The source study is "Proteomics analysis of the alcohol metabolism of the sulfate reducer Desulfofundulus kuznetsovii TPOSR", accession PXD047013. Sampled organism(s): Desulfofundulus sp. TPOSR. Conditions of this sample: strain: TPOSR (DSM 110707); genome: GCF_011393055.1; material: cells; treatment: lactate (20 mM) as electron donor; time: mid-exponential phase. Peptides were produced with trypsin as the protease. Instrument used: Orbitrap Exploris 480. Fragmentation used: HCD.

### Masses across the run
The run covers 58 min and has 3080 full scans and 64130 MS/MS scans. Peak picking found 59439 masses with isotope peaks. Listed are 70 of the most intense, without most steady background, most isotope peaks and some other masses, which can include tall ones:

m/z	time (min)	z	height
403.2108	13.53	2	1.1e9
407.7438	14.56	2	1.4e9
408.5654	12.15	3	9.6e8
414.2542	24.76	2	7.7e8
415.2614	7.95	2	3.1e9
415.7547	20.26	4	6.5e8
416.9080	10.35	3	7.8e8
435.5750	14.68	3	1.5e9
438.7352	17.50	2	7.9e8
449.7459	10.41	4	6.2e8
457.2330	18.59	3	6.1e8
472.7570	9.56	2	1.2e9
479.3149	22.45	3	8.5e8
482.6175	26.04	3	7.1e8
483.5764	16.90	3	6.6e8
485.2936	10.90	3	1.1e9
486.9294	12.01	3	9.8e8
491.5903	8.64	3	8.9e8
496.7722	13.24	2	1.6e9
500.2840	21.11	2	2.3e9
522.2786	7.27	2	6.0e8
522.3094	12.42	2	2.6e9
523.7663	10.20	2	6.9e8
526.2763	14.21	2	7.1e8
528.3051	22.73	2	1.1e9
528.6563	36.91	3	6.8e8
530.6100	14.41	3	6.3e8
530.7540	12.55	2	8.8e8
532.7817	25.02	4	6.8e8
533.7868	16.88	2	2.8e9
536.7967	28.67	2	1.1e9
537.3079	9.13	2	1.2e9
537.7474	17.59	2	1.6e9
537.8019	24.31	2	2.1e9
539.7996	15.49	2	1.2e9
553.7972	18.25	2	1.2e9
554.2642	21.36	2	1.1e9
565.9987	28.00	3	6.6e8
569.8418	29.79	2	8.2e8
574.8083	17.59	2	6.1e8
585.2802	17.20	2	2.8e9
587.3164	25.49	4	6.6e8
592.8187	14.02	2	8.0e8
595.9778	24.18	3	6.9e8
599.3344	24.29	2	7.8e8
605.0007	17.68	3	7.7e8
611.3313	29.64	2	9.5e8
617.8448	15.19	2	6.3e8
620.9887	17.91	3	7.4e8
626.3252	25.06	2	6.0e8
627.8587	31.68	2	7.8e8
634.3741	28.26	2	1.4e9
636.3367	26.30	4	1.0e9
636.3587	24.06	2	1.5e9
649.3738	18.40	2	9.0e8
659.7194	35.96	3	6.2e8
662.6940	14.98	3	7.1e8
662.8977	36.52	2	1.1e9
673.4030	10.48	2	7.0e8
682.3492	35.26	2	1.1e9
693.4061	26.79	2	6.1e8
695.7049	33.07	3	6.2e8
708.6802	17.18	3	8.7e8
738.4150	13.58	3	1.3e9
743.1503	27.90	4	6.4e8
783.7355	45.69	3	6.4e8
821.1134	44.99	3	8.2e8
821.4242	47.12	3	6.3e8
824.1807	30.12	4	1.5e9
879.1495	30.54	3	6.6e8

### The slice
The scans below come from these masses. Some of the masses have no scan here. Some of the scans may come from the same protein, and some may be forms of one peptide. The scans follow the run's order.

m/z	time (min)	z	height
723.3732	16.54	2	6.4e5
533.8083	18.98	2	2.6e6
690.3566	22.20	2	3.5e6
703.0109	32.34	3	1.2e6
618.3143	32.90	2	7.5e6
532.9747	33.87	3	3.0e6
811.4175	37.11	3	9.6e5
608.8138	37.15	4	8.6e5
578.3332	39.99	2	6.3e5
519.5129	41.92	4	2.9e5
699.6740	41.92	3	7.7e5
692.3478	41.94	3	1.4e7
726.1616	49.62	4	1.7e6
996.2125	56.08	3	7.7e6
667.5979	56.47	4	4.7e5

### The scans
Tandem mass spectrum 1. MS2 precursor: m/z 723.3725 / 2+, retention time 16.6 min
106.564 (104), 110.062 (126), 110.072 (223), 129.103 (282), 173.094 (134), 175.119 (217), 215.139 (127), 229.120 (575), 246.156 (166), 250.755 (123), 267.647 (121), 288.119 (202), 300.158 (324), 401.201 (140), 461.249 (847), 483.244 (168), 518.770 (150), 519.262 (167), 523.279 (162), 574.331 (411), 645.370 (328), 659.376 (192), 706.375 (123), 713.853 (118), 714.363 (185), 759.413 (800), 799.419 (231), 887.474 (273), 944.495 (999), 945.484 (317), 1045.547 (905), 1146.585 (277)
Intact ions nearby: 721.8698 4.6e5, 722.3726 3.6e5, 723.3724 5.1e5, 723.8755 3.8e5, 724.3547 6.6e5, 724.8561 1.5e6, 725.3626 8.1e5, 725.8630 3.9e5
Peaks accounted for:
* 173.094 = int. AT
* 175.119 = y(1)
* 229.120 = b(2)
* 246.156 = y(2)
* 288.119 = int. DAT
* 300.158 = b(3)
* 401.201 = b(4)
* 461.249 = y(4)
* 523.279 = y(10)(2+)
* 574.331 = y(5)
* 645.370 = y(6)
* 714.363 = prec-H2O(2+)
* 759.413 = y(7)
* 887.474 = y(8)
* 944.495 = y(9)
* 1045.547 = y(10)
* 1146.585 = y(11)
Possible sequences:
* LDATTGQNAISQAR	confident

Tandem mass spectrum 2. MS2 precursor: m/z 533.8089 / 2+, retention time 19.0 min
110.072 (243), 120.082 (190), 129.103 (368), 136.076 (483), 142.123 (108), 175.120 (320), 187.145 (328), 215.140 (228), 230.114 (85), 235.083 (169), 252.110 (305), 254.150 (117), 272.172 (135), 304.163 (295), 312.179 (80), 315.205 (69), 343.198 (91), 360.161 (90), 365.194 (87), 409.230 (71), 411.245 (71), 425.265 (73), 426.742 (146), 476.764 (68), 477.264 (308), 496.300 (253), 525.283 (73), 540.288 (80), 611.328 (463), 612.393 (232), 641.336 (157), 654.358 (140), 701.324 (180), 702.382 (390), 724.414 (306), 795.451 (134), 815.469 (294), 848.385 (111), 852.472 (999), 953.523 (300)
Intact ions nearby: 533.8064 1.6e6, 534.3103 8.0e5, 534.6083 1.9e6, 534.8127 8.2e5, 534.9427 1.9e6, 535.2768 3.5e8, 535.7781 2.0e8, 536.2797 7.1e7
Peaks accounted for:
* 110.072 = imm(H)
* 175.120 = y(1)
* 187.145 = a(2)
* 215.140 = b(2)
* 230.114 = int. TGA
* 254.150 = b(3)-H2O
* 312.179 = y(2)
* 315.205 = a(4)
* 343.198 = b(4)
* 425.265 = y(3)
* 426.742 = y(8)(2+)
* 477.264 = y(9)(2+)
* 496.300 = y(4)
* 611.328 = y(5)
* 724.414 = y(6)
* 795.451 = y(7)
* 852.472 = y(8)
* 953.523 = y(9)
Possible sequences:
* LTGALDALHR	confident

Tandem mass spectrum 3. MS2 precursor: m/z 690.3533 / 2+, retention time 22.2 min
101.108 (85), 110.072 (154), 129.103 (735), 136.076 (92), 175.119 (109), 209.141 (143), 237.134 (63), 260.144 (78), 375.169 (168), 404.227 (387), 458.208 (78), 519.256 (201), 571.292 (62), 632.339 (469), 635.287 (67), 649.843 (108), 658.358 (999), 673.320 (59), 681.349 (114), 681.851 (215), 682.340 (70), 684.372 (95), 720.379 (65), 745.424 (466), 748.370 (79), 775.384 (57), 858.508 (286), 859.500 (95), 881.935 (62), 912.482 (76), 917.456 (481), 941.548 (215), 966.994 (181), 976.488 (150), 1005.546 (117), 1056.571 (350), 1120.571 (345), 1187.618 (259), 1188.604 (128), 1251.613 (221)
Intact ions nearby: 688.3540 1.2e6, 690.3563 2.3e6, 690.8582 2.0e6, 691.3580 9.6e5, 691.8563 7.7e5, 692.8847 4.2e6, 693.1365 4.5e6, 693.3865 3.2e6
Peaks accounted for: none made
Possible sequences: unidentified

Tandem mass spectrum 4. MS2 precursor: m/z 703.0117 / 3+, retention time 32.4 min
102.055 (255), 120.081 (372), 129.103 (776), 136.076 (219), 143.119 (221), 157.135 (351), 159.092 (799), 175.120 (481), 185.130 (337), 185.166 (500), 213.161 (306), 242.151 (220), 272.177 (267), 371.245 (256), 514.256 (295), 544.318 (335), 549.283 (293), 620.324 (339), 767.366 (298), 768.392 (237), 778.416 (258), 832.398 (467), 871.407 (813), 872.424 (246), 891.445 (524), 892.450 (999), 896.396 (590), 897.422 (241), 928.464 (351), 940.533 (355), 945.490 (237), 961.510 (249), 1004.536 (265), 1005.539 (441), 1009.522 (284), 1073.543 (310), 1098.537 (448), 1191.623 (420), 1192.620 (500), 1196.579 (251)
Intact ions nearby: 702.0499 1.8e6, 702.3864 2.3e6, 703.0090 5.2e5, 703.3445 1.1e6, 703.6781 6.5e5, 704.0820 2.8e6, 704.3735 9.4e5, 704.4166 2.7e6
Peaks accounted for:
* 102.055 = imm(E)
* 159.092 = imm(W)
* 175.120 = y(1)
* 242.151 = int. AAV
* 371.245 = y(3)-CH4SO
* 514.256 = b(11)(2+)
* 549.283 = y(4)
* 620.324 = y(5)
* 767.366 = y(6)
* 832.398 = y(7)-CH4SO
* 871.407 = b(9)
* 896.396 = y(7)
* 945.490 = y(8)-CH4SO
* 1073.543 = y(10)-CH4SO
* 1098.537 = b(12)
Possible sequences:
* AGNKGWDAAVGAIEM[+15.9949]ANLM[+15.9949]R	fairly confident

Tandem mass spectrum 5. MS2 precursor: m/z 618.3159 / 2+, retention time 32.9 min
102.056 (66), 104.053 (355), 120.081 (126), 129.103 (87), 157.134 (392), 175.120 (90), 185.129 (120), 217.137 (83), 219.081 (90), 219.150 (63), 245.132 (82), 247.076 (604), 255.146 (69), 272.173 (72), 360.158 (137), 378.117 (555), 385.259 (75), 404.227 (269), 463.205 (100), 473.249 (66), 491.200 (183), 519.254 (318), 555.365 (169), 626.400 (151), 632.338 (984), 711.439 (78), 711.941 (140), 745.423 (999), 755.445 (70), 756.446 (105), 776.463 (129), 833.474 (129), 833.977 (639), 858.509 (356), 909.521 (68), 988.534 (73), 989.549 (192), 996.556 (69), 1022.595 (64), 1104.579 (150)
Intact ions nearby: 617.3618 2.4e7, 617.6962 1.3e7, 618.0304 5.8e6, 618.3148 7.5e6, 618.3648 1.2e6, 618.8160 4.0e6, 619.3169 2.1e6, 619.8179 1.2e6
Peaks accounted for: none made
Possible sequences: unassigned

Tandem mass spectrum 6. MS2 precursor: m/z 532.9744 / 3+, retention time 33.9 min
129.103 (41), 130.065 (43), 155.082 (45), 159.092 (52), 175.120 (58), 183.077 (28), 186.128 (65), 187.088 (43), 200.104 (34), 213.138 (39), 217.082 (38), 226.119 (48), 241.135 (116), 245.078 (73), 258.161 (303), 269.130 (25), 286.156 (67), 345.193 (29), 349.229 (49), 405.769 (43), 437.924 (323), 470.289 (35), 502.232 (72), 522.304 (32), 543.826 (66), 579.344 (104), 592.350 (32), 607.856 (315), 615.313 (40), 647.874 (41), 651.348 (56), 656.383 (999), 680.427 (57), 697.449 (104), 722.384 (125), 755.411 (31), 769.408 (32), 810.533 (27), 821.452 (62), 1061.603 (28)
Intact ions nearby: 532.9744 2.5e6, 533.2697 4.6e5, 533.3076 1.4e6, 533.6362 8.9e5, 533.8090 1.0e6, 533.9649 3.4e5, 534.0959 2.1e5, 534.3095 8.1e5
Peaks accounted for:
* 155.082 = int. PG
* 159.092 = imm(W)
* 175.120 = y(1)
* 226.119 = int. PGA
* 258.161 = a(2)
* 286.156 = b(2)
* 349.229 = y(6)(2+)
* 405.769 = y(7)(2+)
* 437.924 = y(12)(3+)
* 470.289 = y(8)(2+)
* 502.232 = int. PGAFE
* 543.826 = y(9)(2+)
* 579.344 = y(10)(2+)
* 607.856 = y(11)(2+)
* 615.313 = int. PGAFEI
* 647.874 = y(12)-NH3(2+)
* 656.383 = y(12)(2+)
* 680.427 = y(6)-NH3
* 697.449 = y(6)
* 810.533 = y(7)
Possible sequences:
* WVPGAFEIPVVARR	confident

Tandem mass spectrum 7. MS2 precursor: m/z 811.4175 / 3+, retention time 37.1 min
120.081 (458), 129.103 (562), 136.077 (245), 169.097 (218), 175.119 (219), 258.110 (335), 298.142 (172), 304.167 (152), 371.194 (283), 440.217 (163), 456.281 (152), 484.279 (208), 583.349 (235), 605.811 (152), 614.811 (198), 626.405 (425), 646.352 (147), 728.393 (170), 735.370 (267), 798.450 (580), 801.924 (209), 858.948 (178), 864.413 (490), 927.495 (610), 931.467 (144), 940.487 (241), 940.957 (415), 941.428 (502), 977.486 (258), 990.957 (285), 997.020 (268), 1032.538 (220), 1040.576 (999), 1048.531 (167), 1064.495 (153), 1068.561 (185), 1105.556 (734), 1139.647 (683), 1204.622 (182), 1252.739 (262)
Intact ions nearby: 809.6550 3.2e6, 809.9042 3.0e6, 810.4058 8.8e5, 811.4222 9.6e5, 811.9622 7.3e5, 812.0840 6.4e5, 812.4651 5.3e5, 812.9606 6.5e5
Peaks accounted for:
* 175.119 = y(1)
* 258.110 = int. DAA
* 371.194 = int. GAIE
* 605.811 = b(13)-H2O(2+)
* 614.811 = b(13)(2+)
* 728.393 = b(8)
* 735.370 = y(6)
* 864.413 = y(7)
* 977.486 = y(8)
* 1048.531 = y(9)
* 1105.556 = y(10)
* 1204.622 = y(11)
Possible sequences:
* AGTKAGNKGWDAAVGAIEMANLMR	fairly confident

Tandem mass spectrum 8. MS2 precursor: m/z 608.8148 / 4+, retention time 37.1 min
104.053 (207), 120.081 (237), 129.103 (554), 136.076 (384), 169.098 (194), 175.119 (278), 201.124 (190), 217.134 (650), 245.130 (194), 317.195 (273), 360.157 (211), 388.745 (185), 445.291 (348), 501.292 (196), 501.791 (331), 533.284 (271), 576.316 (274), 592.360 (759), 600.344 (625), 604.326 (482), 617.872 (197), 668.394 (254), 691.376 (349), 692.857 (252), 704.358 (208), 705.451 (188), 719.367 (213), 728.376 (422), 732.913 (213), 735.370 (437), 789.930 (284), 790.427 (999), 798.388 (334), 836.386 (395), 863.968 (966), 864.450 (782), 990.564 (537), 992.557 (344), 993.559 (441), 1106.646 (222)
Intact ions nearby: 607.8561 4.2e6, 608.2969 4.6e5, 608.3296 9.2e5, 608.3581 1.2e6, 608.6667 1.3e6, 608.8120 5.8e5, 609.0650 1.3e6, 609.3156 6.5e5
Peaks accounted for:
* 104.053 = imm(M)
* 175.119 = y(1)
* 533.284 = y(4)
* 604.326 = y(5)
* 692.857 = b(15)(2+)
* 719.367 = b(16)-H2O(2+)
* 728.376 = b(16)(2+)
* 735.370 = y(6)
Possible sequences:
* AGTKAGNKGWDAAVGAIEMANLMR	fairly confident

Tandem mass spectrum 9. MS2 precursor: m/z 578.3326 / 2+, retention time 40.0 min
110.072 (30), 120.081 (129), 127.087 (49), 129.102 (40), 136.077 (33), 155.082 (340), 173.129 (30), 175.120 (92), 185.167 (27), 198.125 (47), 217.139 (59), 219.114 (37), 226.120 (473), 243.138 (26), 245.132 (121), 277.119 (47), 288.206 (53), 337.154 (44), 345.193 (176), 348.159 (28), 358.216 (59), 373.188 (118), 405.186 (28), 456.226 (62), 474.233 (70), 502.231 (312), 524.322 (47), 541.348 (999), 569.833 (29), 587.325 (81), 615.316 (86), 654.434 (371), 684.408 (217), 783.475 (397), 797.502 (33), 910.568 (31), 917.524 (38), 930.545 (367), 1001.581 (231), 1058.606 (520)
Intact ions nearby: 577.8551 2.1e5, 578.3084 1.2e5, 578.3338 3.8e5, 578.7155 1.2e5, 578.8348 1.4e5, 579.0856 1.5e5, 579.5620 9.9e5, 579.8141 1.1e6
Peaks accounted for:
* 120.081 = imm(F)
* 127.087 = a(2)
* 155.082 = b(2)
* 175.120 = y(1)
* 198.125 = a(3)
* 219.114 = int. AF
* 226.120 = b(3)
* 277.119 = int. FE
* 345.193 = a(4)
* 348.159 = int. AFE
* 373.188 = b(4)
* 474.233 = a(5)
* 502.231 = b(5)
* 524.322 = y(5)-NH3
* 541.348 = y(5)
* 587.325 = a(6)
* 615.316 = b(6)
* 654.434 = y(6)
* 783.475 = y(7)
* 930.545 = y(8)
* 1001.581 = y(9)
* 1058.606 = y(10)
Possible sequences:
* PGAFEIPVVAR	confident

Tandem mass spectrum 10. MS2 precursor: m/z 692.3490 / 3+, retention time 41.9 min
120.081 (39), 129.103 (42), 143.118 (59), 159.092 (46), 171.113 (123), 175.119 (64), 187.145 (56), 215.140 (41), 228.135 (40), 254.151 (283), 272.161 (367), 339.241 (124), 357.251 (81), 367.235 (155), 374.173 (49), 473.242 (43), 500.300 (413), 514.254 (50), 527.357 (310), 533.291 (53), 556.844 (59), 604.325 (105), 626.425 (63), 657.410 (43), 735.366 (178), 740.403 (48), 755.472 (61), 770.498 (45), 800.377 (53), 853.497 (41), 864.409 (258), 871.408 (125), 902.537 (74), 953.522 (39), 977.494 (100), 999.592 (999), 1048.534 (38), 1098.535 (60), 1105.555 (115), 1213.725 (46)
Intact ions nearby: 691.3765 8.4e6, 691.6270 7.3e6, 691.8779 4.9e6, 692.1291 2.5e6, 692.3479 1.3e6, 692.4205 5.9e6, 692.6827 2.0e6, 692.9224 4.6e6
Relative to scan 4, the neutral mass is about 31.99 Da lighter. Shared peaks include scan 4's b(9), b(11)(2+), b(12) and y(1). Shifted by that mass: that scan's y(6) to 735.366, y(7) to 864.409.
Peaks accounted for:
* 159.092 = imm(W)
* 175.119 = y(1)
* 228.135 = int. AVG
* 374.173 = int. IEM
* 514.254 = b(11)(2+)
* 533.291 = y(4)
* 604.325 = y(5)
* 735.366 = y(6)
* 800.377 = b(8)
* 864.409 = y(7)
* 871.408 = b(9)
* 977.494 = y(8)
* 1048.534 = y(9)
* 1098.535 = b(12)
* 1105.555 = y(10)
Possible sequences:
* AGNKGWDAAVGAIEMANLMR	confident

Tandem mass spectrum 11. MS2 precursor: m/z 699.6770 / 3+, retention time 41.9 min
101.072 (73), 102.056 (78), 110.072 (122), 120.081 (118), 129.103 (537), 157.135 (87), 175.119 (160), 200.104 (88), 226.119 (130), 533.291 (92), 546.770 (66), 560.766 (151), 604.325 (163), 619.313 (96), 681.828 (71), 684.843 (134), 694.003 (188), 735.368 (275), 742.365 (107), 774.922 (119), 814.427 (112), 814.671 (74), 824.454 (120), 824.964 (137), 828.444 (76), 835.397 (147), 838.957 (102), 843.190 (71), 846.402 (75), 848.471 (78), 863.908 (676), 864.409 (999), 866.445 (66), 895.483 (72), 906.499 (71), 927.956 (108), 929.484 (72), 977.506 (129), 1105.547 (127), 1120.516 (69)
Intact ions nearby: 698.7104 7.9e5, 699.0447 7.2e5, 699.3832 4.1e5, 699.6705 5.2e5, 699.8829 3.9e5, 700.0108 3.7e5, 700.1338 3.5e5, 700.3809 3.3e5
Compared with scan 10, this peptide measures about 21.98 Da heavier. The peaks in common include scan 10's y(1), y(4), y(5), y(6), y(7), y(8) and y(10). Moved by the same mass: that scan's b(12) to 1120.516.
Peaks accounted for:
* 101.072 = a(2)
* 102.056 = imm(E)
* 175.119 = y(1)
* 533.291 = y(4)
* 560.766 = b(12)(2+)
* 604.325 = y(5)
* 681.828 = b(14)(2+)
* 694.003 = prec-NH3(3+)
* 735.368 = y(6)
* 742.365 = y(14)(2+)
* 835.397 = y(15)(2+)
* 846.402 = y(7)-H2O
* 863.908 = y(16)(2+)
* 864.409 = y(7)
* 927.956 = y(17)(2+)
* 977.506 = y(8)
* 1105.547 = y(10)
* 1120.516 = b(12)
Possible sequences:
* AGNKGWDAAVGAIEMANLMR + a sodium ion in place of a proton (+21.982 Da) (site open)	fairly confident

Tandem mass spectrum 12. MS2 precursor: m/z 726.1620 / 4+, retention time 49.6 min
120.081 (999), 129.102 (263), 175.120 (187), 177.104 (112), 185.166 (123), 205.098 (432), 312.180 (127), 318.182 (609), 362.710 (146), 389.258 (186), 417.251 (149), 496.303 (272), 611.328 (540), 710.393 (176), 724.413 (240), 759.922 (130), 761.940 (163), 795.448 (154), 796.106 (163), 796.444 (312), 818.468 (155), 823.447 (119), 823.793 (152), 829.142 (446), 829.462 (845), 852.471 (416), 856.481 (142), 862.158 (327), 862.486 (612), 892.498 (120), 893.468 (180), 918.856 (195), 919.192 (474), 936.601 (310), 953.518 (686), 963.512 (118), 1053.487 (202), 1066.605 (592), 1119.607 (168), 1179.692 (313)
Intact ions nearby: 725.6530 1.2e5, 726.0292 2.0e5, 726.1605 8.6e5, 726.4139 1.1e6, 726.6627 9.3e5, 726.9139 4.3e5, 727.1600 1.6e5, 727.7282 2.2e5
Compared with scan 2, this peptide measures about 1835.02 Da heavier. The peaks in common include that scan's y(1), y(2), y(4), y(5), y(6), y(7), y(8) and y(9).
Peaks accounted for:
* 120.081 = imm(F)
* 175.120 = y(1)
* 177.104 = a(2)
* 205.098 = b(2)
* 312.180 = y(2)
* 318.182 = b(3)
* 362.710 = y(6)(2+)
* 389.258 = a(4)
* 417.251 = b(4)
* 496.303 = y(4)
* 611.328 = y(5)
* 724.413 = y(6)
* 761.940 = y(14)(2+)
* 795.448 = y(7)
* 796.106 = y(21)(3+)
* 796.444 = y(21)(3+)+i
* 852.471 = y(8)
* 862.158 = y(23)(3+)
* 862.486 = y(23)(3+)+i
* 918.856 = y(25)(3+)
* 919.192 = y(25)(3+)+i
* 953.518 = y(9)
* 1066.605 = y(10)
* 1119.607 = b(10)
* 1179.692 = y(11)
Possible sequences:
* FGLVVGRFNEFITNKLLTGALDALHR	confident

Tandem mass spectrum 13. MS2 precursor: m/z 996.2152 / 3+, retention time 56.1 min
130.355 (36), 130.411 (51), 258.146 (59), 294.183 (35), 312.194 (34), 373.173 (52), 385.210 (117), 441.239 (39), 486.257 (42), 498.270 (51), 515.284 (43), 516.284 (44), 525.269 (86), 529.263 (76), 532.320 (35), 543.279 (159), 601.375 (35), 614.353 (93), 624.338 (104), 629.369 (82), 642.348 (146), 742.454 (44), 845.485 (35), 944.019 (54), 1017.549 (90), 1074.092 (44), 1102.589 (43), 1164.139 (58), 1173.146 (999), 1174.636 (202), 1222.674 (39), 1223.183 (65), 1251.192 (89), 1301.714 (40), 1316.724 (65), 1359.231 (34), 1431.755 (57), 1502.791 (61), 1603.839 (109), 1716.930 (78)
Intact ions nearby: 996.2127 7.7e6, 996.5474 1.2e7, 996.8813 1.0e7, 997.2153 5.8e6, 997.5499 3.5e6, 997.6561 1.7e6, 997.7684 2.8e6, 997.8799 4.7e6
Peaks accounted for:
* 258.146 = int. TGV
* 294.183 = int. PTI-H2O
* 312.194 = int. PTI
* 373.173 = int. DTGV
* 385.210 = b(4)
* 486.257 = b(5)
* 515.284 = a(6)
* 516.284 = int. PTIFG
* 525.269 = b(6)-H2O
* 532.320 = y(5)
* 543.279 = b(6)
* 614.353 = a(7)
* 624.338 = b(7)-H2O
* 629.369 = int. PTIFGI
* 642.348 = b(7)
* 845.485 = y(8)
* 944.019 = y(18)(2+)
* 1017.549 = y(19)(2+)
* 1074.092 = y(20)(2+)
* 1102.589 = y(10)
* 1164.139 = y(22)-H2O(2+)
* 1173.146 = y(22)(2+)
* 1222.674 = y(23)(2+)
* 1223.183 = y(23)(2+)+i
* 1251.192 = y(24)(2+)
* 1301.714 = y(25)(2+)
* 1316.724 = y(12)
* 1359.231 = y(26)(2+)
* 1431.755 = y(13)
* 1502.791 = y(14)
* 1603.839 = y(15)
* 1716.930 = y(16)
Possible sequences:
* VGLDTGVPTIFGIITADTLEQAIERAGTK	confident

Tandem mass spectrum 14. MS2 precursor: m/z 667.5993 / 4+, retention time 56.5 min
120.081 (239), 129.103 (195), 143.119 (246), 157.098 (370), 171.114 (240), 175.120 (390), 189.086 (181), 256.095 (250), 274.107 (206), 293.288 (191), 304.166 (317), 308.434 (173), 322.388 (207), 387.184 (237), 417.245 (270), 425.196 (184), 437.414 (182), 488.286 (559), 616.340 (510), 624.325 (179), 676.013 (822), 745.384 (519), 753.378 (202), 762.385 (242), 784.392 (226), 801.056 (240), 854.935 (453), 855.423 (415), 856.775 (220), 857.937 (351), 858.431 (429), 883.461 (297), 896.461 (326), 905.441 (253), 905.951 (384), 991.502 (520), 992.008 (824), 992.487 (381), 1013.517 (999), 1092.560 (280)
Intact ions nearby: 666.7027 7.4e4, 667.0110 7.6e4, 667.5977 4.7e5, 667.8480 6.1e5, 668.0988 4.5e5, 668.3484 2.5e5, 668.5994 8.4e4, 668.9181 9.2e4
Peaks accounted for:
* 120.081 = imm(F)
* 129.103 = a(2)
* 143.119 = int. GL-CO
* 157.098 = b(2)
* 171.114 = int. GL
* 175.120 = y(1)
* 256.095 = int. DTG-H2O
* 274.107 = int. DTG
* 304.166 = y(2)
* 417.245 = y(3)
* 488.286 = y(4)
* 616.340 = y(5)
* 624.325 = b(7)-H2O
* 745.384 = y(6)
* 784.392 = y(14)(2+)
* 857.937 = y(15)(2+)
* 858.431 = y(15)(2+)+i
* 905.951 = y(16)-NH3(2+)
* 1013.517 = y(18)(2+)
Possible sequences:
* VGLDTGVPTIFGIITADTLEQAIER plus a potassium ion in place of a proton (+37.956 Da), site not determined	tentative

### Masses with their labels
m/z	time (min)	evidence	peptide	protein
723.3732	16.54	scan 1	LDATTGQNAISQAR	ftsY
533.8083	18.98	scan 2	LTGALDALHR	ribH
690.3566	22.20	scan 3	unknown	-
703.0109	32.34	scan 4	AGNKGWDAAVGAIEM[+15.9949]ANLM[+15.9949]R	ribH
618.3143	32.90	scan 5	unknown	-
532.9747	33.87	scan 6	WVPGAFEIPVVARR	ribH
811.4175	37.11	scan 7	AGTKAGNKGWDAAVGAIEMANLMR	ribH
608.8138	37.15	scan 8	AGTKAGNKGWDAAVGAIEMANLMR	ribH
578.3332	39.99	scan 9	PGAFEIPVVAR	ribH
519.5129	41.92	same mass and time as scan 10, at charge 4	AGNKGWDAAVGAIEMANLMR	ribH
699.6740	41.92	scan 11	AGNKGWDAAVGAIEMANLMR with a sodium ion in place of a proton (+21.982 Da) (unlocalised)	ribH
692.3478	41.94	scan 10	AGNKGWDAAVGAIEMANLMR	ribH
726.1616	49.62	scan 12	FGLVVGRFNEFITNKLLTGALDALHR	ribH
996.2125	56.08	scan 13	VGLDTGVPTIFGIITADTLEQAIERAGTK	ribH
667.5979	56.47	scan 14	VGLDTGVPTIFGIITADTLEQAIER + a potassium ion in place of a proton (+37.956 Da) (site open) (only a guess)	ribH, if the peptide is right

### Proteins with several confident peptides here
- Scans 2, 4, 6, 7, 8, 9, 10, 11, 12 and 13: 7 peptides of 6,7-dimethyl-8-ribityllumazine synthase (ribH, A0A1M6KFX8, Desulfofundulus thermosubterraneus). These scans cover residues 16-41, 53-66 and 104-152 of its 155 residues. Scan 14 may belong here too.